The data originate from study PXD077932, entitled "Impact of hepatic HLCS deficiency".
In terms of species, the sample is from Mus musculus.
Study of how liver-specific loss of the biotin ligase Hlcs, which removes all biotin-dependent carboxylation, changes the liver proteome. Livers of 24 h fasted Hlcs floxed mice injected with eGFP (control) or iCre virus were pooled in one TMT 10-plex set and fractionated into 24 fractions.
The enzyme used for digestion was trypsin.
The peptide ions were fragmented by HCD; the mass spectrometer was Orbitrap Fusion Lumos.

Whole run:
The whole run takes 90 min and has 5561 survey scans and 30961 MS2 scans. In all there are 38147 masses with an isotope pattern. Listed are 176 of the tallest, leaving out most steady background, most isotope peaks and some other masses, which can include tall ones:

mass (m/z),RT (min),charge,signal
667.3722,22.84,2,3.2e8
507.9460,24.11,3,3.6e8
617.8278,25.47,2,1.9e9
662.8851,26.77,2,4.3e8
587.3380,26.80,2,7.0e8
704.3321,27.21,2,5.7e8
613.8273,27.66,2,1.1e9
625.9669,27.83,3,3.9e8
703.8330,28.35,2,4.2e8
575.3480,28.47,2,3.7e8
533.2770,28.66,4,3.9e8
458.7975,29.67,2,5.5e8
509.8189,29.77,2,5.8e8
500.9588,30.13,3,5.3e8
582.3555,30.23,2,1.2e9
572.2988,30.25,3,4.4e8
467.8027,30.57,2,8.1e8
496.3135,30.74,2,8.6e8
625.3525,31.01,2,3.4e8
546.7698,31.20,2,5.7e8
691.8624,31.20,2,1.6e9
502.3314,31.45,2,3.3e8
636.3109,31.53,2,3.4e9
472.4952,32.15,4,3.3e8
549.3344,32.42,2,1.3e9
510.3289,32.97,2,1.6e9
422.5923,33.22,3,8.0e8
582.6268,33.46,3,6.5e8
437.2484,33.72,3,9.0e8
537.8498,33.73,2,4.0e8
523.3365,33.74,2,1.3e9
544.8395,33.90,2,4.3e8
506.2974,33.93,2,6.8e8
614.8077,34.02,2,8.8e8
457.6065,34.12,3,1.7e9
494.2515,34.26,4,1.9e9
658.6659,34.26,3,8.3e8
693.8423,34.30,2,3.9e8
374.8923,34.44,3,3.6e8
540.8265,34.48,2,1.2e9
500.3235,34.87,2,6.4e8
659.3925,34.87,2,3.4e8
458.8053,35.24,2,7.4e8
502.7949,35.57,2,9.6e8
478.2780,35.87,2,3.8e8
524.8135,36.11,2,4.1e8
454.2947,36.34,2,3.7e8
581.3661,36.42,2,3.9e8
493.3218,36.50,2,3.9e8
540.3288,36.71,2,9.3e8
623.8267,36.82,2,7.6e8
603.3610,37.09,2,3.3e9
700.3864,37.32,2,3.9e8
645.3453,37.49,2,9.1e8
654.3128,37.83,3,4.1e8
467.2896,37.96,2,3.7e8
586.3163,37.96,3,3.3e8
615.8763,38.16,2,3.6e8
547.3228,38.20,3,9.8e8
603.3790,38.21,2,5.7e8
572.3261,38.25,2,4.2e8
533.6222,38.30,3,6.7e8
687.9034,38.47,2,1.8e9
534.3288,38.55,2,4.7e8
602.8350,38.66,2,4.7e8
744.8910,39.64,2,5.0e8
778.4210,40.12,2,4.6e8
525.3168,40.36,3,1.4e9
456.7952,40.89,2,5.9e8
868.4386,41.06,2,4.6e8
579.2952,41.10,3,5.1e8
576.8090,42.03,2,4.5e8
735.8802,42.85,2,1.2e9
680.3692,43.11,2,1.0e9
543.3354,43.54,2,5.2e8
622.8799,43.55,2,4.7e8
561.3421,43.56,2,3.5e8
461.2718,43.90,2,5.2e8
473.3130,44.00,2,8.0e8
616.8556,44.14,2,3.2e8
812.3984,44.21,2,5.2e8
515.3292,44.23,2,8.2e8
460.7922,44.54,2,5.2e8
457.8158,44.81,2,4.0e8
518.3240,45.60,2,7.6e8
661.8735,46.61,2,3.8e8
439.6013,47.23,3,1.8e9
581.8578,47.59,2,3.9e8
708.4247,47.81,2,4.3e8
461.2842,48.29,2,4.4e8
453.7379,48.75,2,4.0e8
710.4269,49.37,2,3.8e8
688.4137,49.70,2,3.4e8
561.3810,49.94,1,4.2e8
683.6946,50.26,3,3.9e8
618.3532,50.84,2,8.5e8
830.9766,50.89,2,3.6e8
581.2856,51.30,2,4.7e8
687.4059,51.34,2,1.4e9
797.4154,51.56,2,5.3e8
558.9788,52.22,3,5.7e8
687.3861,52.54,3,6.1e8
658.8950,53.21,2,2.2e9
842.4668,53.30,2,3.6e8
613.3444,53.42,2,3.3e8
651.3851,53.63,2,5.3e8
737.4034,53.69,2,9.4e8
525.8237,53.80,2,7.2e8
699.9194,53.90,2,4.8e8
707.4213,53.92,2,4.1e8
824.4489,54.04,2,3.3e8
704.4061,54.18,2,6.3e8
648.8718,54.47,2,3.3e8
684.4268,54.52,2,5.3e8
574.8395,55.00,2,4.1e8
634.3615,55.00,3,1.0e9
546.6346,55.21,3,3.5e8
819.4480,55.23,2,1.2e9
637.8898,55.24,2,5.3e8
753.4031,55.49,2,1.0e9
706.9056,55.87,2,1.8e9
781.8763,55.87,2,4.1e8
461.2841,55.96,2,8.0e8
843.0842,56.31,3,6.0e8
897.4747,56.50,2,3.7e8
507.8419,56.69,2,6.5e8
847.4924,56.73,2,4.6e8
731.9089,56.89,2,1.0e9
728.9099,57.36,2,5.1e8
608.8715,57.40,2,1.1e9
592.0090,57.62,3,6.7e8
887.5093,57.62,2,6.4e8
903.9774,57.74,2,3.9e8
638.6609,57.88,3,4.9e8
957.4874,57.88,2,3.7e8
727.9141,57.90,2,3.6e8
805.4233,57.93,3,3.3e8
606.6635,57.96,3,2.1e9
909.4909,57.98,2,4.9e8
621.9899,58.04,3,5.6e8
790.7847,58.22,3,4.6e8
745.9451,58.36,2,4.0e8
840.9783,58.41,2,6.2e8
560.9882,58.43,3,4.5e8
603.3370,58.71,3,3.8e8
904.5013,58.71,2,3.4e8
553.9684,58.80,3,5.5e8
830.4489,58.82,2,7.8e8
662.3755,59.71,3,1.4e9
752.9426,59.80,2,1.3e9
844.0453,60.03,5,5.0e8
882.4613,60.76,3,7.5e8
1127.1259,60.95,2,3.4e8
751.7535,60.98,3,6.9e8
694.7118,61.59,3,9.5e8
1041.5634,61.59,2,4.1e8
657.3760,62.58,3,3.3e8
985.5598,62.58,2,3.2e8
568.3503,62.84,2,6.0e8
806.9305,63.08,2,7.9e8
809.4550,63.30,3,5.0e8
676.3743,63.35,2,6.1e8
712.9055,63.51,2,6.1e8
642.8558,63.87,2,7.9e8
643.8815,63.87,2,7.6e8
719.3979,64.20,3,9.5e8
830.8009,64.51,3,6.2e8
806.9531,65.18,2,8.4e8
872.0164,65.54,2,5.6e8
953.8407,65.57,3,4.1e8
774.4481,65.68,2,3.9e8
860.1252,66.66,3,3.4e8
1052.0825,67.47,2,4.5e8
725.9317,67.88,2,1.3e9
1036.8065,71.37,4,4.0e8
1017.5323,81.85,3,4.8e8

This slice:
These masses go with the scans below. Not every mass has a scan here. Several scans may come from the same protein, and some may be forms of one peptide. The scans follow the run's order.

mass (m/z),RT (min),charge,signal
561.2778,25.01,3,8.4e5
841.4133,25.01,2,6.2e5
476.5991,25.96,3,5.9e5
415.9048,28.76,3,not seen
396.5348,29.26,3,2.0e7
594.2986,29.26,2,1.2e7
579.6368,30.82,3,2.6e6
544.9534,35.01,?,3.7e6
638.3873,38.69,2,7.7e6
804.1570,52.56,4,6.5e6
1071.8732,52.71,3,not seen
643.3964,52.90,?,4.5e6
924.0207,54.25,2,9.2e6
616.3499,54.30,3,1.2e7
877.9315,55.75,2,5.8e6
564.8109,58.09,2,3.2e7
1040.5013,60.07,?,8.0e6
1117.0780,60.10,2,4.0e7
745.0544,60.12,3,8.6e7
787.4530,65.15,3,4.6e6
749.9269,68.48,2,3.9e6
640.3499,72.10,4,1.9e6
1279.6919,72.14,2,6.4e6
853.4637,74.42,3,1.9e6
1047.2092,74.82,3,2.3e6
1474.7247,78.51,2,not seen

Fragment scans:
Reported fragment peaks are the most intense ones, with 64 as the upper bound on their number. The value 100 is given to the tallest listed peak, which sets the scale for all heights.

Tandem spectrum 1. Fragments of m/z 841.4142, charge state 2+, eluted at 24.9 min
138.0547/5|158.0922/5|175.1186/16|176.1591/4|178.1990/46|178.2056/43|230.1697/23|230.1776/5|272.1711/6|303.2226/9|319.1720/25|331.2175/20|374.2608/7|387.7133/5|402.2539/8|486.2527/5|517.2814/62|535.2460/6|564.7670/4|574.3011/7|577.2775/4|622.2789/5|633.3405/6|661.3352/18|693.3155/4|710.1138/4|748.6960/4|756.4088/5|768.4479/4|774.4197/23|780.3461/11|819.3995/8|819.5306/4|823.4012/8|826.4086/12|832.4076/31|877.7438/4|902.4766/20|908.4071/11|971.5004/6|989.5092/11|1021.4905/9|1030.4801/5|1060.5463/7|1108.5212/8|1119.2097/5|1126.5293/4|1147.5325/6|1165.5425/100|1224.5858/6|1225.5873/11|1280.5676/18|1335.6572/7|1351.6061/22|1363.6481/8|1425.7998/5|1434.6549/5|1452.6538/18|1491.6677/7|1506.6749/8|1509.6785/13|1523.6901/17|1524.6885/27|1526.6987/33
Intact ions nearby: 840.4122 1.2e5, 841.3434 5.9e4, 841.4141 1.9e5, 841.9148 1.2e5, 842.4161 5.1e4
Labelled peaks: 175.1186 is y1; 319.1720 is y3; 535.2460 is y5; 622.2789 is y6; 693.3155 is y7; 780.3461 is y8; 908.4071 is y9; 1021.4905 is y10; 1108.5212 is y11; 1165.5425 is y12; 1280.5676 is y13; 1351.6061 is y14; 331.2175 is b1; 402.2539 is b2; 517.2814 is b3; 574.3011 is b4; 661.3352 is b5; 774.4197 is b6; 902.4766 is b7; 989.5092 is b8; 1060.5463 is b9; 1363.6481 is b12; 158.0922 is y1-NH3; 1147.5325 is y12-H2O; 756.4088 is b6-H2O; 971.5004 is b8-H2O; 303.2226 is a1; 374.2608 is a2; 633.3405 is a5; 1335.6572 is a12; 832.4076 is precursor-H2O²⁺; 230.1697 is cleaved tag
Top candidate: (tmt)-TADGSLQSASSEGSR - 99%
Source protein: Fragile X messenger ribonucleoprotein 1 (Fmr1, P35922)

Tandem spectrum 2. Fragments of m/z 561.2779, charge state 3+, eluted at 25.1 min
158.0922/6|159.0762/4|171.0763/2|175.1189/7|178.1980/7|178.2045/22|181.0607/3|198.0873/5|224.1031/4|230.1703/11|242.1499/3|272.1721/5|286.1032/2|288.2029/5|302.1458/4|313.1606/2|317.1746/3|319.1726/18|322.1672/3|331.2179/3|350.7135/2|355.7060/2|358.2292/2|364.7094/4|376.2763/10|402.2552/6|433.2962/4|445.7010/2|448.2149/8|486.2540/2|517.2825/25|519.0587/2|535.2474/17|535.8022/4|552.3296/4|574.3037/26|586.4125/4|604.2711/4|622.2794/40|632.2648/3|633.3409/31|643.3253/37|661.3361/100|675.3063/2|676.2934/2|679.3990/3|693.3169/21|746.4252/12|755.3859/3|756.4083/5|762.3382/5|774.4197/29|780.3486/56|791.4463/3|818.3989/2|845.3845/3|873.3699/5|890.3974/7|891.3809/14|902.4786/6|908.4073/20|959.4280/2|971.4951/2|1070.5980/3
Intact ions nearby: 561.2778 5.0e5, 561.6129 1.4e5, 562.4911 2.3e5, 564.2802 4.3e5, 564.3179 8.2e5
The same neutral mass as scan 1, in a different charge state and at about the same time. Shared peaks include scan 1's b7, y1, y3, y5, y6, y7, y8 and y9.
Labelled peaks: 175.1189 is y1; 319.1726 is y3; 448.2149 is y4; 535.2474 is y5; 622.2794 is y6; 693.3169 is y7; 780.3486 is y8; 908.4073 is y9; 331.2179 is b1; 402.2552 is b2; 517.2825 is b3; 574.3037 is b4; 661.3361 is b5; 774.4197 is b6; 902.4786 is b7; 158.0922 is y1-NH3; 302.1458 is y3-NH3; 604.2711 is y6-H2O; 675.3063 is y7-H2O; 676.2934 is y7-NH3; 762.3382 is y8-H2O; 890.3974 is y9-H2O; 891.3809 is y9-NH3; 445.7010 is y9-H2O²⁺; 643.3253 is b5-H2O; 756.4083 is b6-H2O; 971.4951 is b8-H2O; 633.3409 is a5; 746.4252 is a6; 159.0762 is internal SA; 242.1499 is internal LQ; 230.1703 is cleaved tag
Top candidate: (tmt)-TADGSLQSASSEGSR - 99%
Source protein: Fragile X messenger ribonucleoprotein 1 (Fmr1, P35922)

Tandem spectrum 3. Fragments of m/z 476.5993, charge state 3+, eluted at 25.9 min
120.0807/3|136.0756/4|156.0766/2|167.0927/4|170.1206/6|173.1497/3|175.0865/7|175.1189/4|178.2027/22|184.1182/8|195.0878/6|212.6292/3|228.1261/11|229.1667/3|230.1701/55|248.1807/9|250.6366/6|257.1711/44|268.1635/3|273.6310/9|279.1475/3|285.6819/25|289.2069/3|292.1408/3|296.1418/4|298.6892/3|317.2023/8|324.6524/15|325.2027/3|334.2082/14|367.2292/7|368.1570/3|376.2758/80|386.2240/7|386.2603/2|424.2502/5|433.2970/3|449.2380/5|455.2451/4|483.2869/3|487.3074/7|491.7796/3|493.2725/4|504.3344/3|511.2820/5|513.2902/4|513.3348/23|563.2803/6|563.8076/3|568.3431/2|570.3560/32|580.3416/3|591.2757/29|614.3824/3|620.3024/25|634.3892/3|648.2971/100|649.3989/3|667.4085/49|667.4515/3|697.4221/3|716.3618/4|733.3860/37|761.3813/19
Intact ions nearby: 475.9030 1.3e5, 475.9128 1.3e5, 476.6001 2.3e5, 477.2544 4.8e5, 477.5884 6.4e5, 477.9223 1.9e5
Labelled peaks: 376.2758 is y1; 513.3348 is y2; 257.1711 is y2²⁺; 570.3560 is y3; 285.6819 is y3²⁺; 667.4085 is y4; 334.2082 is y4²⁺; 317.2023 is b1; 591.2757 is b3; 648.2971 is b4; 761.3813 is b5; 649.3989 is y4-H2O; 289.2069 is a1; 449.2380 is a2; 563.2803 is a3; 620.3024 is a4; 733.3860 is a5; 167.0927 is internal GH-CO; 195.0878 is internal GH; 268.1635 is internal GLP; 292.1408 is internal PGH; 230.1701 is cleaved tag
Top candidate: (tmt)-SC(cam)NGLPGHK(tmt) - 99%
Source protein: ATP-binding cassette sub-family C member 6 (Abcc6, Q9R1S7)

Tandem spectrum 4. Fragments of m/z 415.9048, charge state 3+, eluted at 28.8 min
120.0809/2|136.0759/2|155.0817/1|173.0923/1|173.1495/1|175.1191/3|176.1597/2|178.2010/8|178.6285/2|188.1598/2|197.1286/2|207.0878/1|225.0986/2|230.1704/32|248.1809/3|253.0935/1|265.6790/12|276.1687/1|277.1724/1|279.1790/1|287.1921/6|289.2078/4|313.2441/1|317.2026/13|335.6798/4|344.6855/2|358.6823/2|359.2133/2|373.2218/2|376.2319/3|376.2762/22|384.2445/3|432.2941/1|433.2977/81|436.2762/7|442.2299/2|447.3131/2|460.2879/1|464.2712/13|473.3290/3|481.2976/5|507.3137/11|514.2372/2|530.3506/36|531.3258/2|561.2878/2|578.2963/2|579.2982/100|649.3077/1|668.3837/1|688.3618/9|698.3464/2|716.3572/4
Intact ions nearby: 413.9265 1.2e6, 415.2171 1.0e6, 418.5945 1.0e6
Labelled peaks: 376.2762 is y1; 433.2977 is y2; 530.3506 is y3; 265.6790 is y3²⁺; 317.2026 is b1; 464.2712 is b2; 579.2982 is b3; 716.3572 is b4; 358.6823 is b4²⁺; 561.2878 is b3-H2O; 698.3464 is b4-H2O; 289.2078 is a1; 436.2762 is a2; 688.3618 is a4; 155.0817 is internal PG; 225.0986 is internal DH-CO; 253.0935 is internal DH; 120.0809 is F immonium; 230.1704 is cleaved tag
Top candidate: (tmt)-SFDHPGK(tmt) - 99%
Source protein: 4'-phosphopantetheine phosphatase (Pank4, Q80YV4)

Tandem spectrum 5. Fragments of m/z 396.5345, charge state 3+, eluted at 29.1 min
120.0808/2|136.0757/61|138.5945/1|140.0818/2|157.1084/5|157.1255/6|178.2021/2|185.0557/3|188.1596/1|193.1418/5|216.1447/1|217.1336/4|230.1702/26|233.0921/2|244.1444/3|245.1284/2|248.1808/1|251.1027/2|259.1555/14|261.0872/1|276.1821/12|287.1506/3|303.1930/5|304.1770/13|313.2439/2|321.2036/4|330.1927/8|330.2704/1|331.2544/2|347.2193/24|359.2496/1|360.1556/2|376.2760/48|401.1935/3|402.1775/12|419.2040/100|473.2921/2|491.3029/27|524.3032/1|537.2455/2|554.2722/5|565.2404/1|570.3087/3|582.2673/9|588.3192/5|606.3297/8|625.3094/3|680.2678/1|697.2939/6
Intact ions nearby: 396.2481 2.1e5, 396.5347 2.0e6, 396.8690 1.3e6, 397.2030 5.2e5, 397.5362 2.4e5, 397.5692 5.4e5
Labelled peaks: 376.2760 is y1; 491.3029 is y2; 606.3297 is y3; 304.1770 is b2; 419.2040 is b3; 582.2673 is b4; 697.2939 is b5; 359.2496 is y1-NH3; 473.2921 is y2-H2O; 588.3192 is y3-H2O; 287.1506 is b2-NH3; 401.1935 is b3-H2O; 402.1775 is b3-NH3; 565.2404 is b4-NH3; 680.2678 is b5-NH3; 276.1821 is a2; 554.2722 is a4; 120.0808 is F immonium; 136.0757 is Y immonium; 230.1702 is cleaved tag
Top candidate: RFDYDDK(tmt) - 99%
Source protein: Cytochrome P450 2E1 (Cyp2e1, Q05421)

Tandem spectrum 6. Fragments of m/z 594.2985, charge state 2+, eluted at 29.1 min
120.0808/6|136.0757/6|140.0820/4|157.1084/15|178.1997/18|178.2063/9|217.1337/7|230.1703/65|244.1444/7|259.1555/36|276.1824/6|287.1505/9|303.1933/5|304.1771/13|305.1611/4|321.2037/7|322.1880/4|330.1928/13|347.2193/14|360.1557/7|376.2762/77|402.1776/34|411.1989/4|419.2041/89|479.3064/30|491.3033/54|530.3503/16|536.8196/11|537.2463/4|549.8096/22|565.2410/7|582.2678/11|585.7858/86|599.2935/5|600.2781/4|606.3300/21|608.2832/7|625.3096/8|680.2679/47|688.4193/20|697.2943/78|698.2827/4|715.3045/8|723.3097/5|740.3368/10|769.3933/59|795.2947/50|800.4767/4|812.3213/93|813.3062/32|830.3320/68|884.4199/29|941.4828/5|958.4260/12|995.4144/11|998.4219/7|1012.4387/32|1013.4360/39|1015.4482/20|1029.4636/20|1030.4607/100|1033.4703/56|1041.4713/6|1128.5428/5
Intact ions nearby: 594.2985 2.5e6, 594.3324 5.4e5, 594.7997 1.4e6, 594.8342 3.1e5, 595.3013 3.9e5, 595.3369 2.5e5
The same neutral mass as scan 5, in a different charge state and at about the same time. The peaks in common include scan 5's b2, b3, b4, b5, y1, y2 and y3.
Labelled peaks: 376.2762 is y1; 491.3033 is y2; 606.3300 is y3; 769.3933 is y4; 884.4199 is y5; 304.1771 is b2; 419.2041 is b3; 582.2678 is b4; 697.2943 is b5; 812.3213 is b6; 287.1505 is b2-NH3; 402.1776 is b3-NH3; 565.2410 is b4-NH3; 680.2679 is b5-NH3; 795.2947 is b6-NH3; 276.1824 is a2; 585.7858 is precursor-NH3²⁺; 120.0808 is F immonium; 136.0757 is Y immonium; 230.1703 is cleaved tag
Top candidate: RFDYDDK(tmt) - 98%
Source protein: Cytochrome P450 2E1 (Cyp2e1, Q05421)

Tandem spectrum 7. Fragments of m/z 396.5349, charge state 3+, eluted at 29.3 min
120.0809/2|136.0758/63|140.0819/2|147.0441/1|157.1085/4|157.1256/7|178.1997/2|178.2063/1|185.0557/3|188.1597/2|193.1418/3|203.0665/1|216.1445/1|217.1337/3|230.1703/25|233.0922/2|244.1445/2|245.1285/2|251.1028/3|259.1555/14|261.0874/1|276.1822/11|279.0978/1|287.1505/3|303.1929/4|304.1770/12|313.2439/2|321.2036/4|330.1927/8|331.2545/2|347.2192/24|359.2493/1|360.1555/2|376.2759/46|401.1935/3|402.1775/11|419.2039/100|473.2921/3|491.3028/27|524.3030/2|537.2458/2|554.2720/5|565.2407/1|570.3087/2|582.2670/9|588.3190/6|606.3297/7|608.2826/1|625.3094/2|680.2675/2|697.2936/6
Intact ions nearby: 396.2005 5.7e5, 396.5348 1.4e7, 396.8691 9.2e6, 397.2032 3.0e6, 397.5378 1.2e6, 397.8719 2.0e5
The same neutral mass as scan 6, in a different charge state and at about the same time. The peaks in common include scan 6's b2, b3, b4, b5, y1, y2 and y3.
Labelled peaks: 376.2759 is y1; 491.3028 is y2; 606.3297 is y3; 304.1770 is b2; 419.2039 is b3; 582.2670 is b4; 697.2936 is b5; 359.2493 is y1-NH3; 473.2921 is y2-H2O; 588.3190 is y3-H2O; 287.1505 is b2-NH3; 401.1935 is b3-H2O; 402.1775 is b3-NH3; 565.2407 is b4-NH3; 680.2675 is b5-NH3; 276.1822 is a2; 554.2720 is a4; 251.1028 is internal DY-CO; 279.0978 is internal DY; 120.0809 is F immonium; 136.0758 is Y immonium; 230.1703 is cleaved tag
Top candidate: RFDYDDK(tmt) - 99%
Source protein: Cytochrome P450 2E1 (Cyp2e1, Q05421)

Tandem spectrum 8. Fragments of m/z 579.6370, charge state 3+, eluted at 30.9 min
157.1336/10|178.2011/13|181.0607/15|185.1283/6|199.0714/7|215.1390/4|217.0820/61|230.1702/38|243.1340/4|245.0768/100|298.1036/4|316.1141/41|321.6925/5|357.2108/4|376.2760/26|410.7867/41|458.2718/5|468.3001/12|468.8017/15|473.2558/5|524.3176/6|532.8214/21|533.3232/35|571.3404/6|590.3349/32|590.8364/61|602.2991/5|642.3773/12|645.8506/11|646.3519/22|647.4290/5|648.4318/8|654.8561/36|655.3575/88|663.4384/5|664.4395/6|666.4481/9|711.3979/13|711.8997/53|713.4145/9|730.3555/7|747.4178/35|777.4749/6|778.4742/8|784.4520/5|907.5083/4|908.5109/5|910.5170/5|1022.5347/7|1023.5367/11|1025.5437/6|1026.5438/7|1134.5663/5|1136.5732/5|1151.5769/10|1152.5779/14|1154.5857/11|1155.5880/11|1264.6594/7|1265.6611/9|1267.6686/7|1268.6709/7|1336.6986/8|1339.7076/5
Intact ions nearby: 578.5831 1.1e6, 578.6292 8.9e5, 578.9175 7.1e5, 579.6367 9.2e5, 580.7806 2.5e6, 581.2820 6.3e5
Labelled peaks: 376.2760 is y1; 410.7867 is y3²⁺; 468.3001 is y4²⁺; 532.8214 is y5²⁺; 590.3349 is y6²⁺; 654.8561 is y7²⁺; 711.3979 is y8²⁺; 245.0768 is b2; 316.1141 is b3; 645.8506 is y7-H2O²⁺; 298.1036 is b3-H2O; 217.0820 is a2; 157.1336 is internal AL-CO; 185.1283 is internal AL; 215.1390 is internal LE-CO; 243.1340 is internal LE; 230.1702 is cleaved tag; 468.8017 is y4²⁺ isotope
Top candidate: DEALEDEDSK(tmt)K(tmt) - 99%
Source protein: Eukaryotic translation initiation factor 2 subunit 2 (Eif2s2, Q99L45)

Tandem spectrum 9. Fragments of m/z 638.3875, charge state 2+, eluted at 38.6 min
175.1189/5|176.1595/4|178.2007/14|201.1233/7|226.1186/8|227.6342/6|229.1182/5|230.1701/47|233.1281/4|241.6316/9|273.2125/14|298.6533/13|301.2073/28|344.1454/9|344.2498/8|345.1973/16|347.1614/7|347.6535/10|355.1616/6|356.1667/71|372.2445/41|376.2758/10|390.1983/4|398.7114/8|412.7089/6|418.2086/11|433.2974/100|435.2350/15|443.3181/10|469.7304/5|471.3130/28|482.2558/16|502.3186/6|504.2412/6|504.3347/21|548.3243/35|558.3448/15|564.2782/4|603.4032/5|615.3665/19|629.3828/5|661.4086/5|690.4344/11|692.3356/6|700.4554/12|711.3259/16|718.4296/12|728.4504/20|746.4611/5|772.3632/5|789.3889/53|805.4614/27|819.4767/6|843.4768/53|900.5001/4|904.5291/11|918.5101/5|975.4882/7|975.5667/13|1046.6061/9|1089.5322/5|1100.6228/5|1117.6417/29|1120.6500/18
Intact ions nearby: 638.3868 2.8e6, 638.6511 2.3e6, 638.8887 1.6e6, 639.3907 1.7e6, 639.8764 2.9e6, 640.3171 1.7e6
Labelled peaks: 376.2758 is y1; 661.4086 is y4; 718.4296 is y5; 904.5291 is y7; 975.5667 is y8; 301.2073 is b1; 372.2445 is b2; 558.3448 is b4; 615.3665 is b5; 900.5001 is b8; 273.2125 is a1; 344.2498 is a2; 629.3828 is precursor-H2O²⁺; 230.1701 is cleaved tag
Top candidate: (tmt)-AASVGDVAK(tmt) - 75%; or (tmt)-AAVSGDVAK(tmt) - 15%
Source protein: Ankyrin repeat domain-containing protein 26 (Ankrd26, Q811D2), if the peptide is right

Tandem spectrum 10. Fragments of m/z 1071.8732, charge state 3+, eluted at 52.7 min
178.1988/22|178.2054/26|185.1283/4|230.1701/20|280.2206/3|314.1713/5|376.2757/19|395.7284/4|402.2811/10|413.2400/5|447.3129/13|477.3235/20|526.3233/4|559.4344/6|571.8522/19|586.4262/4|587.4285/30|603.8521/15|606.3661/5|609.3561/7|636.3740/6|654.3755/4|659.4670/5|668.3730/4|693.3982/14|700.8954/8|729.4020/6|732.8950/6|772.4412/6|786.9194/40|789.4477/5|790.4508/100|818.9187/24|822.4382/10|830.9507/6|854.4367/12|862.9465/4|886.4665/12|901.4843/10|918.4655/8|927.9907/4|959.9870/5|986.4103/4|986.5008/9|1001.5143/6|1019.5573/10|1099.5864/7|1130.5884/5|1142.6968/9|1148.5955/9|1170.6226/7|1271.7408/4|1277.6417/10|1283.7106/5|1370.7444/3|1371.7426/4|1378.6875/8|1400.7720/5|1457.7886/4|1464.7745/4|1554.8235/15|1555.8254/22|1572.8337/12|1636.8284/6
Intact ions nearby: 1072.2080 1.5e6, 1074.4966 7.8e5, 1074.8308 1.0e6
Labelled peaks: 376.2757 is y1; 477.3235 is y2; 606.3661 is y3; 693.3982 is y4; 790.4508 is y5; 395.7284 is y5²⁺; 1019.5573 is y7; 1148.5955 is y8; 1277.6417 is y9; 1378.6875 is y10; 587.4285 is b1; 603.8521 is b6²⁺; 668.3730 is b7²⁺; 1464.7745 is b8; 732.8950 is b8²⁺; 1636.8284 is b10; 818.9187 is b10²⁺; 854.4367 is b11²⁺; 918.4655 is b12²⁺; 772.4412 is y5-H2O; 901.4843 is y6-NH3; 1130.5884 is y8-H2O; 1142.6968 is b6-CH4SO; 1271.7408 is b7-CH4SO; 1572.8337 is b10-CH4SO; 959.9870 is b13-H2O²⁺; 559.4344 is a1; 230.1701 is cleaved tag
Top candidate: (tmt)-K(tmt)PFM(ox)LDEEGDAQTEETQPSETK(tmt) - 99%
Source protein: Eukaryotic translation initiation factor 2 subunit 2 (Eif2s2, Q99L45)

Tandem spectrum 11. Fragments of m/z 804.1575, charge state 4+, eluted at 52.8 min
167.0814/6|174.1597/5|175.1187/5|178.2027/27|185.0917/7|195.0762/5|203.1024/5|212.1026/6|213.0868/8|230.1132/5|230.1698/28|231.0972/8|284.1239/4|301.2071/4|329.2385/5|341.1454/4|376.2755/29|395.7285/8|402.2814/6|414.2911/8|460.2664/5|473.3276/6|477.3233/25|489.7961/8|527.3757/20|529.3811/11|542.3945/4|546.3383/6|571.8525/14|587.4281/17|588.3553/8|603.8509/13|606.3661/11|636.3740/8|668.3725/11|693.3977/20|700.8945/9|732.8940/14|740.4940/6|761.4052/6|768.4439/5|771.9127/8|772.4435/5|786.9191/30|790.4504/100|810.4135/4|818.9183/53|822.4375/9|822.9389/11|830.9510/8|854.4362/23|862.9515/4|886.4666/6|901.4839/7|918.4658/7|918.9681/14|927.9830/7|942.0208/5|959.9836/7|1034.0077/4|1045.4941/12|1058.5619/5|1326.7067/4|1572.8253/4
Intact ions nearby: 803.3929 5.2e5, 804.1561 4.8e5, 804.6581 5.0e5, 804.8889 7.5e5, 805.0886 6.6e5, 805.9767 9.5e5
The same neutral mass as scan 10, at another charge and at about the same time. Shared peaks include that scan's b11²⁺, b12²⁺, y1, y2, y3, y4, y5 and y5²⁺.
Labelled peaks: 376.2755 is y1; 477.3233 is y2; 606.3661 is y3; 693.3977 is y4; 790.4504 is y5; 395.7285 is y5²⁺; 587.4281 is b1; 489.7961 is b4²⁺; 546.3383 is b5²⁺; 603.8509 is b6²⁺; 668.3725 is b7²⁺; 732.8940 is b8²⁺; 761.4052 is b9²⁺; 818.9183 is b10²⁺; 854.4362 is b11²⁺; 918.4658 is b12²⁺; 588.3553 is y3-H2O; 772.4435 is y5-H2O; 901.4839 is y6-NH3; 1572.8253 is b10-CH4SO; 959.9836 is b13-H2O²⁺; 167.0814 is internal PS-H2O; 185.0917 is internal PS; 203.1024 is internal TE-CO; 212.1026 is internal QT-H2O; 213.0868 is internal TE-H2O; 230.1132 is internal QT; 231.0972 is internal TE; 230.1698 is cleaved tag; 918.9681 is b12²⁺ isotope
Top candidate: (tmt)-K(tmt)PFM(ox)LDEEGDAQTEETQPSETK(tmt) - 99%
Source protein: Eukaryotic translation initiation factor 2 subunit 2 (Eif2s2, Q99L45)

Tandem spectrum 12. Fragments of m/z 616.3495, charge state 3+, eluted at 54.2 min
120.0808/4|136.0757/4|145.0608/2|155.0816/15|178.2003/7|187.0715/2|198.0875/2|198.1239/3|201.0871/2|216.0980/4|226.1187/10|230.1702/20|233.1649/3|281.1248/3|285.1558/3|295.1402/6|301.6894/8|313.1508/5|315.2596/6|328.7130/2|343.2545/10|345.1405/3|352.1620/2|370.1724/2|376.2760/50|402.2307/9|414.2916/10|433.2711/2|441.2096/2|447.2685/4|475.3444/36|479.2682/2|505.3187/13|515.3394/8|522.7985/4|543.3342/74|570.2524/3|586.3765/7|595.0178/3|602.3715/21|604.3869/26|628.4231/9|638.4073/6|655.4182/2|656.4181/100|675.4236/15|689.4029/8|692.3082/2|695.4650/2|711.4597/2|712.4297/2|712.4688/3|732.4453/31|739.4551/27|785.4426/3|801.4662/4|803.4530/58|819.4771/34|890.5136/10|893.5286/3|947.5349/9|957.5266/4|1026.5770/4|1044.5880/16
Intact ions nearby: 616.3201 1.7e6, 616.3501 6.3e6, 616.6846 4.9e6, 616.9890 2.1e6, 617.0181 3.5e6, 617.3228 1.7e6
Labelled peaks: 376.2760 is y1; 475.3444 is y2; 604.3869 is y3; 675.4236 is y4; 732.4453 is y5; 819.4771 is y6; 890.5136 is y7; 947.5349 is y8; 1044.5880 is y9; 522.7985 is y9²⁺; 343.2545 is b1; 414.2916 is b2; 543.3342 is b3; 656.4181 is b4; 803.4530 is b5; 957.5266 is b7; 586.3765 is y3-H2O; 801.4662 is y6-H2O; 1026.5770 is y9-H2O; 638.4073 is b4-H2O; 739.4551 is b5-CH4SO; 785.4426 is b5-H2O; 893.5286 is b7-CH4SO; 315.2596 is a1; 515.3394 is a3; 628.4231 is a4; 595.0178 is precursor-CH4SO³⁺; 145.0608 is internal SG; 155.0816 is internal PG; 198.0875 is internal GAS-H2O; 201.0871 is internal AE; 216.0980 is internal GAS; 226.1187 is internal PGA; 313.1508 is internal PGAS; 345.1405 is internal SGAE; 370.1724 is internal PGASG; 441.2096 is internal PGASGA; 230.1702 is cleaved tag
Top candidate: (tmt)-IAELM(ox)PGASGAEVK(tmt) - 99%
Source protein: 26S proteasome regulatory subunit 8 (Psmc5, P62196)

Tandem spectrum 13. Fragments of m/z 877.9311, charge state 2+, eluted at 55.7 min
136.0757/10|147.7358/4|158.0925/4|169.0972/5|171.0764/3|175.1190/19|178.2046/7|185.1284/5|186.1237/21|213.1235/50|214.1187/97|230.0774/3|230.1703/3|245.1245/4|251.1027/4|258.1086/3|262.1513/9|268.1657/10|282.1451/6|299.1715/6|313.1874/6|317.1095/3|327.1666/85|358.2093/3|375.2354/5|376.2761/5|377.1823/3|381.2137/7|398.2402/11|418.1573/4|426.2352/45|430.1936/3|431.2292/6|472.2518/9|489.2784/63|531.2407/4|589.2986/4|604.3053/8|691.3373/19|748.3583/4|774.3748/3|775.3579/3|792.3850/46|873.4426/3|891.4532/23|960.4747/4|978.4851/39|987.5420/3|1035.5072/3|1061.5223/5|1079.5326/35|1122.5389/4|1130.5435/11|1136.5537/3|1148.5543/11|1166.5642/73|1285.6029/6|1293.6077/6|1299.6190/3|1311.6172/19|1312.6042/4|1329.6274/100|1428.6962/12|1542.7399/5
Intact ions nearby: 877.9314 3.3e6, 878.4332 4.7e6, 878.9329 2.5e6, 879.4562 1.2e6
Labelled peaks: 175.1190 is y1; 262.1513 is y2; 375.2354 is y3; 489.2784 is y4; 604.3053 is y5; 691.3373 is y6; 792.3850 is y7; 891.4532 is y8; 978.4851 is y9; 1079.5326 is y10; 1166.5642 is y11; 1329.6274 is y12; 1428.6962 is y13; 1542.7399 is y14; 213.1235 is b2; 327.1666 is b3; 426.2352 is b4; 589.2986 is b5; 158.0925 is y1-NH3; 245.1245 is y2-NH3; 358.2093 is y3-NH3; 472.2518 is y4-NH3; 774.3748 is y7-H2O; 775.3579 is y7-NH3; 873.4426 is y8-H2O; 960.4747 is y9-H2O; 1061.5223 is y10-H2O; 1148.5543 is y11-H2O; 1311.6172 is y12-H2O; 1312.6042 is y12-NH3; 185.1284 is a2; 299.1715 is a3; 398.2402 is a4; 186.1237 is internal VN-CO; 214.1187 is internal VN; 230.0774 is internal DN; 251.1027 is internal YS; 313.1874 is internal VNV; 317.1095 is internal SDN; 377.1823 is internal NVY; 418.1573 is internal TSDN; 430.1936 is internal SDNL; 136.0757 is Y immonium
Top candidate: (ac)-AVNVYSTSVTSDNLSR - 99%
Source protein: Microtubule-associated protein RP/EB family member 1 (Mapre1, Q61166)

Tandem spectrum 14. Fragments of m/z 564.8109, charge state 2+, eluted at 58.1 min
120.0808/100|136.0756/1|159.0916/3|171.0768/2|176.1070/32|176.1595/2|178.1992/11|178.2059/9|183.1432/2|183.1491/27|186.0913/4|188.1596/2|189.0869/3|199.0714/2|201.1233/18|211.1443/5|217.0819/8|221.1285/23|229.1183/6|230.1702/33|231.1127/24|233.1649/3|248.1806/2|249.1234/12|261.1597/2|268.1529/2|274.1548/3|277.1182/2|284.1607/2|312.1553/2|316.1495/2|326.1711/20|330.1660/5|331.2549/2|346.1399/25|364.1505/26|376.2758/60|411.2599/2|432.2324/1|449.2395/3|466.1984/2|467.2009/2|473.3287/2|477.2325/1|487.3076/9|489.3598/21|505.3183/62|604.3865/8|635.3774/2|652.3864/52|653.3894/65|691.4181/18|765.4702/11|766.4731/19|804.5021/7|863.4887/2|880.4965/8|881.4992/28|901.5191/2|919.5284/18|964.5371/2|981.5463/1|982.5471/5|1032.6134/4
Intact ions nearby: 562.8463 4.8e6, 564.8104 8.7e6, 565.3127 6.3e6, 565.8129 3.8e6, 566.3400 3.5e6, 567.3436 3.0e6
Labelled peaks: 376.2758 is y1; 505.3183 is y2; 652.3864 is y3; 765.4702 is y4; 880.4965 is y5; 981.5463 is y6; 249.1234 is b2; 364.1505 is b3; 477.2325 is b4; 487.3076 is y2-H2O; 231.1127 is b2-H2O; 346.1399 is b3-H2O; 221.1285 is a2; 449.2395 is a4; 189.0869 is internal TD-CO; 199.0714 is internal TD-H2O; 201.1233 is internal DL-CO; 217.0819 is internal TD; 229.1183 is internal DL; 233.1649 is internal LF-CO; 261.1597 is internal LF; 277.1182 is internal FE; 312.1553 is internal TDL-H2O; 330.1660 is internal TDL; 120.0808 is F immonium; 230.1702 is cleaved tag
Top candidate: FTDLFEK(tmt) - 99%
Source protein: Programmed cell death 6-interacting protein (Pdcd6ip, Q9WU78)

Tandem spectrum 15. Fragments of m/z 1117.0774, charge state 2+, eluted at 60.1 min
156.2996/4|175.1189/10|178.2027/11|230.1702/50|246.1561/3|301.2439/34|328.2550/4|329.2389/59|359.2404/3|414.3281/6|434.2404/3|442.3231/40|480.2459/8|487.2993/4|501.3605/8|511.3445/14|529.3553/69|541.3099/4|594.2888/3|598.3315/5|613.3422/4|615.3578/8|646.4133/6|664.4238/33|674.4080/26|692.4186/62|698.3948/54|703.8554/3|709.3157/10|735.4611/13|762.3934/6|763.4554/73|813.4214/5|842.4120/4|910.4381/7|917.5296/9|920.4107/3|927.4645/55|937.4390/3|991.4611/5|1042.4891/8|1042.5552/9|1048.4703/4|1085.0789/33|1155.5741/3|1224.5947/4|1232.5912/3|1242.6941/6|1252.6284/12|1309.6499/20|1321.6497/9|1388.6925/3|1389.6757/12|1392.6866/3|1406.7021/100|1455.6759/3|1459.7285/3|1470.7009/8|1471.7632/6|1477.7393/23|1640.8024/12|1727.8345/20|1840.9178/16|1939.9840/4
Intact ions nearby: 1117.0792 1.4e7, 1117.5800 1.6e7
Labelled peaks: 175.1189 is y1; 246.1561 is y2; 359.2404 is y3; 487.2993 is y4; 615.3578 is y5; 762.3934 is y6; 991.4611 is y8; 1470.7009 is y13; 329.2389 is b1; 442.3231 is b2; 529.3553 is b3; 692.4186 is b4; 763.4554 is b5; 917.5296 is b7; 1242.6941 is b10; 1471.7632 is b12; 598.3315 is y5-NH3; 698.3948 is y6-CH4SO; 813.4214 is y7-CH4SO; 927.4645 is y8-CH4SO; 1042.4891 is y9-CH4SO; 1155.5741 is y10-CH4SO; 1252.6284 is y11-CH4SO; 1309.6499 is y12-CH4SO; 1406.7021 is y13-CH4SO; 1477.7393 is y14-CH4SO; 1640.8024 is y15-CH4SO; 1727.8345 is y16-CH4SO; 1840.9178 is y17-CH4SO; 511.3445 is b3-H2O; 674.4080 is b4-H2O; 301.2439 is a1; 414.3281 is a2; 501.3605 is a3; 664.4238 is a4; 735.4611 is a5; 1085.0789 is precursor-CH4SO²⁺; 480.2459 is internal PGPLD; 594.2888 is internal PGPLDN; 230.1702 is cleaved tag
Top candidate: (tmt)-VLSYAPGPLDNDM(ox)QQLAR - 99%
Source protein: Sepiapterin reductase (Spr, Q64105)

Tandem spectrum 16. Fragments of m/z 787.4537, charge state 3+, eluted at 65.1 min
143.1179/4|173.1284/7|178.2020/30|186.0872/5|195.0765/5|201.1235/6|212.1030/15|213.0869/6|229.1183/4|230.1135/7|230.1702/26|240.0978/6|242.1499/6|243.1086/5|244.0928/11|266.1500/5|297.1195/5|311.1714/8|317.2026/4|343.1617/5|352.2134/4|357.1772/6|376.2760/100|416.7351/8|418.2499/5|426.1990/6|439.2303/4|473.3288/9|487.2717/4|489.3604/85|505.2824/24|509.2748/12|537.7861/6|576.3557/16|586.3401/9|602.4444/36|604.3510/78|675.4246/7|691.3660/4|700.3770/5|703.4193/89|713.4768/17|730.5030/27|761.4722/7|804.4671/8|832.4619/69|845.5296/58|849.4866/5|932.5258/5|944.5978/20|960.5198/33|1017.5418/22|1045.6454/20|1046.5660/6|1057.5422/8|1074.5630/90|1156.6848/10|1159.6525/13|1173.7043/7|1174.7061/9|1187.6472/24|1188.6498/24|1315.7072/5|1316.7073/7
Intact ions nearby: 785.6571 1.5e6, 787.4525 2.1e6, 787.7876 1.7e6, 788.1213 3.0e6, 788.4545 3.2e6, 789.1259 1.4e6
Labelled peaks: 376.2760 is y1; 489.3604 is y2; 602.4444 is y3; 730.5030 is y4; 845.5296 is y5; 944.5978 is y6; 1045.6454 is y7; 1173.7043 is y8; 317.2026 is b1; 418.2499 is b2; 505.2824 is b3; 604.3510 is b4; 703.4193 is b5; 832.4619 is b6; 960.5198 is b7; 1017.5418 is b8; 1074.5630 is b9; 1187.6472 is b10; 1315.7072 is b11; 713.4768 is y4-NH3; 1156.6848 is y8-NH3; 487.2717 is b3-H2O; 586.3401 is b4-H2O; 1057.5422 is b9-NH3; 576.3557 is a4; 675.4246 is a5; 804.4671 is a6; 932.5258 is a7; 1046.5660 is a9; 1159.6525 is a10; 173.1284 is internal TV-CO; 186.0872 is internal QG; 201.1235 is internal TV; 212.1030 is internal QT-H2O; 229.1183 is internal VE; 230.1135 is internal QT; 242.1499 is internal IQ; 243.1086 is internal QGG; 244.0928 is internal DQ; 343.1617 is internal VDQ; 357.1772 is internal VEQ; 230.1702 is cleaved tag; 1174.7061 is y8 isotope; 1188.6498 is b10 isotope; 1316.7073 is b11 isotope
Top candidate: (tmt)-STSVVEQGGIQTVDQLIK(tmt) - 99%
Source protein: Programmed cell death 6-interacting protein (Pdcd6ip, Q9WU78)

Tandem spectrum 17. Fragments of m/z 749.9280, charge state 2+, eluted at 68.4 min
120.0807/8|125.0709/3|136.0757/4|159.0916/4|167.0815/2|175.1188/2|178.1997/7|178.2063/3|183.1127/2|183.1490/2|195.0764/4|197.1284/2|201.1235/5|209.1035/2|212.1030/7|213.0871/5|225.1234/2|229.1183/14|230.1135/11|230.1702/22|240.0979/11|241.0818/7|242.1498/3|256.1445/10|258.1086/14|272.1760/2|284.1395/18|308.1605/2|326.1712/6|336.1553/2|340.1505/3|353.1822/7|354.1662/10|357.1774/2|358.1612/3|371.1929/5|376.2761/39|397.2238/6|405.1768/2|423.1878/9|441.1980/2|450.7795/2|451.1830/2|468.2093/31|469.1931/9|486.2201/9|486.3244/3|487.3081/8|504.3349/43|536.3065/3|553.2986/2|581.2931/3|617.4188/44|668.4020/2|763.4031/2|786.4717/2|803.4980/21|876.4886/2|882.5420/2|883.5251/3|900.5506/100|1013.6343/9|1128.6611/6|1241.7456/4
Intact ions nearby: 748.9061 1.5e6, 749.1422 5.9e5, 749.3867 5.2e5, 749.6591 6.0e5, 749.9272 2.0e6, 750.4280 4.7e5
Labelled peaks: 376.2761 is y1; 504.3349 is y2; 617.4188 is y3; 803.4980 is y4; 900.5506 is y5; 450.7795 is y5²⁺; 1013.6343 is y6; 1128.6611 is y7; 1241.7456 is y8; 258.1086 is b2; 371.1929 is b3; 486.2201 is b4; 486.3244 is y2-H2O; 487.3081 is y2-NH3; 786.4717 is y4-NH3; 883.5251 is y5-NH3; 240.0979 is b2-H2O; 241.0818 is b2-NH3; 353.1822 is b3-H2O; 354.1662 is b3-NH3; 468.2093 is b4-H2O; 469.1931 is b4-NH3; 581.2931 is b5-H2O; 230.1135 is a2; 201.1235 is internal LD-CO; 229.1183 is internal LD; 242.1498 is internal LQ; 256.1445 is internal PW-CO; 284.1395 is internal PW; 326.1712 is internal DLP; 340.1505 is internal ELD-H2O; 358.1612 is internal ELD; 397.2238 is internal LPW; 159.0916 is W immonium; 230.1702 is cleaved tag
Top candidate: QELDLPWLQK(tmt) - 99%
Source protein: ATP-binding cassette sub-family C member 6 (Abcc6, Q9R1S7)

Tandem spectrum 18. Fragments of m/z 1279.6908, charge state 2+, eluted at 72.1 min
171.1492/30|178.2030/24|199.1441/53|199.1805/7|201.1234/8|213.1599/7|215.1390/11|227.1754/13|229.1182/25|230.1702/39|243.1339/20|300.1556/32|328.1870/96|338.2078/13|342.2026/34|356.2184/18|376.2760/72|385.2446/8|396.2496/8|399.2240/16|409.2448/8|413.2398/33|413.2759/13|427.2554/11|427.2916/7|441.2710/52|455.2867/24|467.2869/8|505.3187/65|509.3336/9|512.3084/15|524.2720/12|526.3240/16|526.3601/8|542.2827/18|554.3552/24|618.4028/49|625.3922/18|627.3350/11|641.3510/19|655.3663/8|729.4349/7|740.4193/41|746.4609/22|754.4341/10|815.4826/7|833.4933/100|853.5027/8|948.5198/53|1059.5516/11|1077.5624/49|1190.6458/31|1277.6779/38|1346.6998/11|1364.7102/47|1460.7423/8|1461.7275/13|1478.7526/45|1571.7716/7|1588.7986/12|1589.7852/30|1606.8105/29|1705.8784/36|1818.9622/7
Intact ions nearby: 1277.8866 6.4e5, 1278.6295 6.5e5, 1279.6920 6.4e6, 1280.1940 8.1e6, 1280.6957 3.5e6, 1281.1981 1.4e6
Labelled peaks: -
Top candidate: unknown

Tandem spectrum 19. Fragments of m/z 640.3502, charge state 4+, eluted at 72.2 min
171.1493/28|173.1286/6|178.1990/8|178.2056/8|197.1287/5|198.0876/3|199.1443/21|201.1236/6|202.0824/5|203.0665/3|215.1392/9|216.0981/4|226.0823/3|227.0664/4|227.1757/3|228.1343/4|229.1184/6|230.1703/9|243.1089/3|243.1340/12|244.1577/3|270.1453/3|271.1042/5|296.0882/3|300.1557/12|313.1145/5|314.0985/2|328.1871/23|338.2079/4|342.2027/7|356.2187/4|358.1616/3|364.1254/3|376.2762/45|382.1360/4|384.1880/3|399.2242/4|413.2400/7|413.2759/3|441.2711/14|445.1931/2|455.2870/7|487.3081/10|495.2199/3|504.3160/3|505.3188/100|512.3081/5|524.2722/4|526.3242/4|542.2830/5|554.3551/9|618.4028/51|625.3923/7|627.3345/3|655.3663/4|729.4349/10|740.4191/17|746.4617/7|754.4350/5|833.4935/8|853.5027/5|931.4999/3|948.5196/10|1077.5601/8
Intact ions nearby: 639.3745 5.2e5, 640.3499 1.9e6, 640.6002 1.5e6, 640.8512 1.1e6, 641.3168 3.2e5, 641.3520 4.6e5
Labelled peaks: 376.2762 is y1; 505.3188 is y2; 618.4028 is y3; 746.4617 is y4; 833.4935 is y5; 948.5196 is y6; 1077.5601 is y7; 199.1443 is b2; 328.1871 is b3; 441.2711 is b4; 554.3551 is b5; 625.3923 is b6; 740.4191 is b7; 853.5027 is b8; 487.3081 is y2-H2O; 244.1577 is y2-H2O²⁺; 729.4349 is y4-NH3; 931.4999 is y6-NH3; 171.1493 is a2; 413.2759 is a4; 173.1286 is internal SL-CO; 198.0876 is internal SQ-H2O; 201.1236 is internal SL; 202.0824 is internal NS; 203.0665 is internal DS; 215.1392 is internal EL-CO; 216.0981 is internal SQ; 227.1757 is internal LL; 228.1343 is internal VQ; 229.1184 is internal VE; 243.1089 is internal QN; 243.1340 is internal EL; 300.1557 is internal LAD; 338.2079 is internal ELL-H2O; 342.2027 is internal VEL; 356.2187 is internal ELL; 358.1616 is internal LED; 399.2242 is internal ADIV; 413.2400 is internal LLAD; 445.1931 is internal SLED; 455.2870 is internal VELL; 230.1703 is cleaved tag
Top candidate: VVELLADIVQNSSLEDSQIEK(tmt) - 99%
Source protein: Cytochrome b-c1 complex subunit 1, mitochondrial (Uqcrc1, Q9CZ13)

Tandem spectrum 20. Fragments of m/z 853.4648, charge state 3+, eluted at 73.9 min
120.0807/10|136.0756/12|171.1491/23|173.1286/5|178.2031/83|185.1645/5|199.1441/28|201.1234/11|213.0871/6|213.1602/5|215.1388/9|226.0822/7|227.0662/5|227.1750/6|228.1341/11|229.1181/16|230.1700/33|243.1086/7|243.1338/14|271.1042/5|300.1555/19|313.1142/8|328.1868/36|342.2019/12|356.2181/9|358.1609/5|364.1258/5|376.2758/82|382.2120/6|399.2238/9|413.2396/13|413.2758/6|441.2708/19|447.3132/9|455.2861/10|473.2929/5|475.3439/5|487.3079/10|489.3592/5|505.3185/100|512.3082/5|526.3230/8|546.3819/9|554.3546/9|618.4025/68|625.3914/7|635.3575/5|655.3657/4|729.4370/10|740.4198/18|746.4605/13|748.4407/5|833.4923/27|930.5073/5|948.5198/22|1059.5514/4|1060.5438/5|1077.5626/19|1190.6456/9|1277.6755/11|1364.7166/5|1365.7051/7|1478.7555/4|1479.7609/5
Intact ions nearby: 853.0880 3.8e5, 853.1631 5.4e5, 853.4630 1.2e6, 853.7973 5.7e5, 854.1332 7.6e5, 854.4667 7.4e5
Same neutral mass as scan 19, at another charge, but 2 min later. The peaks in common include scan 19's b7, y1, y2, y3, y4, y5, y6 and y7.
Labelled peaks: 376.2758 is y1; 505.3185 is y2; 618.4025 is y3; 746.4605 is y4; 833.4923 is y5; 948.5198 is y6; 1077.5626 is y7; 1190.6456 is y8; 1277.6755 is y9; 1364.7166 is y10; 1478.7555 is y11; 1059.5514 is y17²⁺; 199.1441 is b2; 328.1868 is b3; 441.2708 is b4; 554.3546 is b5; 625.3914 is b6; 740.4198 is b7; 487.3079 is y2-H2O; 729.4370 is y4-NH3; 930.5073 is y6-H2O; 1060.5438 is y7-NH3; 171.1491 is a2; 413.2758 is a4; 173.1286 is internal SL-CO; 185.1645 is internal IV-CO; 201.1234 is internal SL; 213.1602 is internal IV; 215.1388 is internal EL-CO; 227.1750 is internal LL; 228.1341 is internal VQ; 229.1181 is internal VE; 243.1086 is internal QN; 243.1338 is internal EL; 300.1555 is internal LAD; 342.2019 is internal VEL; 356.2181 is internal ELL; 358.1609 is internal LED; 399.2238 is internal ADIV; 413.2396 is internal LLAD; 455.2861 is internal VELL; 230.1700 is cleaved tag; 1479.7609 is y11 isotope
Top candidate: VVELLADIVQNSSLEDSQIEK(tmt) - 99%
Source protein: Cytochrome b-c1 complex subunit 1, mitochondrial (Uqcrc1, Q9CZ13)

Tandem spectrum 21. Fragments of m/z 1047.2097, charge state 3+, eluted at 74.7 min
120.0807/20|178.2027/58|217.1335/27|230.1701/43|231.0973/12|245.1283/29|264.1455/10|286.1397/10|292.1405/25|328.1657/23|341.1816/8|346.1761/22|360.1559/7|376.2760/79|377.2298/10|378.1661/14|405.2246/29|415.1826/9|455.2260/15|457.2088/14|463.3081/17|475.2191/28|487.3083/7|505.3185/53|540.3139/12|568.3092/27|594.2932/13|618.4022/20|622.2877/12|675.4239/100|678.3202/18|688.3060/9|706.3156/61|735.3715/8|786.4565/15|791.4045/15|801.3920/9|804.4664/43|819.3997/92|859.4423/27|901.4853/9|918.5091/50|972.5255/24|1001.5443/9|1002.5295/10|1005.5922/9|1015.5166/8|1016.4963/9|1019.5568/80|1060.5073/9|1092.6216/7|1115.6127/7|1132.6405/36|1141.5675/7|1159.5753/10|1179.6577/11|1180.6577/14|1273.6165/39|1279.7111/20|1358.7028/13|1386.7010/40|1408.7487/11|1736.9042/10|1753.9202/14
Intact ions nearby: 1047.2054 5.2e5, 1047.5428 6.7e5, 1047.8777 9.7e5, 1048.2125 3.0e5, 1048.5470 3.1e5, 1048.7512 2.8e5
Labelled peaks: 376.2760 is y1; 505.3185 is y2; 618.4022 is y3; 675.4239 is y4; 804.4664 is y5; 918.5091 is y6; 1019.5568 is y7; 1132.6405 is y8; 1279.7111 is y9; 1408.7487 is y10; 1753.9202 is y13; 286.1397 is b3; 415.1826 is b4; 706.3156 is b7; 819.3997 is b8; 1060.5073 is b11; 1159.5753 is b12; 1273.6165 is b13; 1386.7010 is b14; 487.3083 is y2-H2O; 786.4565 is y5-H2O; 901.4853 is y6-NH3; 1001.5443 is y7-H2O; 1002.5295 is y7-NH3; 1115.6127 is y8-NH3; 1736.9042 is y13-NH3; 688.3060 is b7-H2O; 801.3920 is b8-H2O; 1141.5675 is b12-H2O; 678.3202 is a7; 791.4045 is a8; 1358.7028 is a14; 217.1335 is internal PF-CO; 231.0973 is internal TE; 245.1283 is internal PF; 292.1405 is internal PGH; 328.1657 is internal PFT-H2O; 341.1816 is internal PGSV; 346.1761 is internal PFT; 360.1559 is internal FTE-H2O; 378.1661 is internal FTE; 405.2246 is internal PGHI; 455.2260 is internal PGSVN; 475.2191 is internal PFTE; 568.3092 is internal PGSVNI; 622.2877 is internal PFTEF; 735.3715 is internal PFTEFL; 120.0807 is F immonium; 230.1701 is cleaved tag
Top candidate: DGIEPGHIPGSVNIPFTEFLTNEGLEK(tmt) - 99%
Source protein: 3-mercaptopyruvate sulfurtransferase (Mpst, Q99J99)

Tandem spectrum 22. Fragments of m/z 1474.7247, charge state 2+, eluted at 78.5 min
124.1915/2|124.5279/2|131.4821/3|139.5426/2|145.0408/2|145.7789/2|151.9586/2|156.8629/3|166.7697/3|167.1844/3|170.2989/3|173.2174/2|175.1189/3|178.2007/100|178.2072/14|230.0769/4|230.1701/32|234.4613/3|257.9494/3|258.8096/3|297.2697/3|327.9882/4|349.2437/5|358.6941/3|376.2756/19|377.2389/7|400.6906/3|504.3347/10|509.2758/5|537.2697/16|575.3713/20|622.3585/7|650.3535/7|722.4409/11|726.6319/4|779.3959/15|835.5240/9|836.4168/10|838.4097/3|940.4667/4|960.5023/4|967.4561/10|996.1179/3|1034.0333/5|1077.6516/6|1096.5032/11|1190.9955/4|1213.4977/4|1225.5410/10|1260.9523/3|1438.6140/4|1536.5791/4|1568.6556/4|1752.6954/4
Labelled peaks: 376.2756 is y1; 504.3347 is y2; 575.3713 is y3; 722.4409 is y4; 835.5240 is y5; 1077.6516 is y7; 377.2389 is b1; 537.2697 is b2; 650.3535 is b3; 779.3959 is b4; 836.4168 is b5; 967.4561 is b6; 1096.5032 is b7; 1225.5410 is b8; 1438.6140 is b11-H2O; 349.2437 is a1; 509.2758 is a2; 622.3585 is a3; 230.1701 is cleaved tag
Top candidate: (tmt)-FC(cam)LEGMEESGSEGLDELIFAQK(tmt) selected as M+1 - 99%
Source protein: Cytosolic non-specific dipeptidase (Cndp2, Q9D1A2)

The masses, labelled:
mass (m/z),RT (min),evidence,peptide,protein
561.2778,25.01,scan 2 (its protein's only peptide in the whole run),(tmt)-TADGSLQSASSEGSR,Fmr1 (rests on one peptide)
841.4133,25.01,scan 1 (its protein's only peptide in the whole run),(tmt)-TADGSLQSASSEGSR,Fmr1 (rests on one peptide)
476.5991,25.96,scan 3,(tmt)-SC(cam)NGLPGHK(tmt),Abcc6
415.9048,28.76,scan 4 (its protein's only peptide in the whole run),(tmt)-SFDHPGK(tmt),Pank4 (rests on one peptide)
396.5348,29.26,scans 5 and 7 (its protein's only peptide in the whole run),RFDYDDK(tmt),Cyp2e1 (rests on one peptide)
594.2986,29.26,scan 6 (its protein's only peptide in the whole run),RFDYDDK(tmt),Cyp2e1 (rests on one peptide)
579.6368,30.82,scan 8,DEALEDEDSK(tmt)K(tmt),Eif2s2
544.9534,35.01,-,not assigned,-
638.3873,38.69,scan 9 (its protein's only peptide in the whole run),(tmt)-AASVGDVAK(tmt) (uncertain),"Ankrd26, if the peptide is right (rests on one peptide)"
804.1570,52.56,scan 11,(tmt)-K(tmt)PFM(ox)LDEEGDAQTEETQPSETK(tmt),Eif2s2
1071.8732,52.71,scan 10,(tmt)-K(tmt)PFM(ox)LDEEGDAQTEETQPSETK(tmt),Eif2s2
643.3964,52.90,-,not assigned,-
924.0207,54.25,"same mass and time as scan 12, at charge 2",(tmt)-IAELM(ox)PGASGAEVK(tmt),Psmc5
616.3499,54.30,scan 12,(tmt)-IAELM(ox)PGASGAEVK(tmt),Psmc5
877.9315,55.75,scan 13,(ac)-AVNVYSTSVTSDNLSR,Mapre1
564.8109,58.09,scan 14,FTDLFEK(tmt),Pdcd6ip
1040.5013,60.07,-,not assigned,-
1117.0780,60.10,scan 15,(tmt)-VLSYAPGPLDNDM(ox)QQLAR,Spr
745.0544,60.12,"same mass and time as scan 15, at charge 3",(tmt)-VLSYAPGPLDNDM(ox)QQLAR,Spr
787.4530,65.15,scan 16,(tmt)-STSVVEQGGIQTVDQLIK(tmt),Pdcd6ip
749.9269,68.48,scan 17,QELDLPWLQK(tmt),Abcc6
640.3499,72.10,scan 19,VVELLADIVQNSSLEDSQIEK(tmt),Uqcrc1
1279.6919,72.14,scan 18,not assigned,-
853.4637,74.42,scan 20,VVELLADIVQNSSLEDSQIEK(tmt),Uqcrc1
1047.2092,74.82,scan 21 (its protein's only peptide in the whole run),DGIEPGHIPGSVNIPFTEFLTNEGLEK(tmt),Mpst (rests on one peptide)
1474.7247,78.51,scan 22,(tmt)-FC(cam)LEGMEESGSEGLDELIFAQK(tmt) selected as M+1,Cndp2

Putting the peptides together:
- Scans 3 and 17: 2 peptides of ATP-binding cassette sub-family C member 6 (Abcc6, Q9R1S7). These scans cover residues 265-273 and 713-722 of its 1498 residues.
- Scans 8, 10 and 11: 2 peptides of Eukaryotic translation initiation factor 2 subunit 2 (Eif2s2, Q99L45). These scans cover residues 21-42 and 143-153 of its 331 residues.
- Scans 14 and 16: 2 peptides of Programmed cell death 6-interacting protein (Pdcd6ip, Q9WU78). These scans cover residues 351-357 and 421-438 of its 869 residues.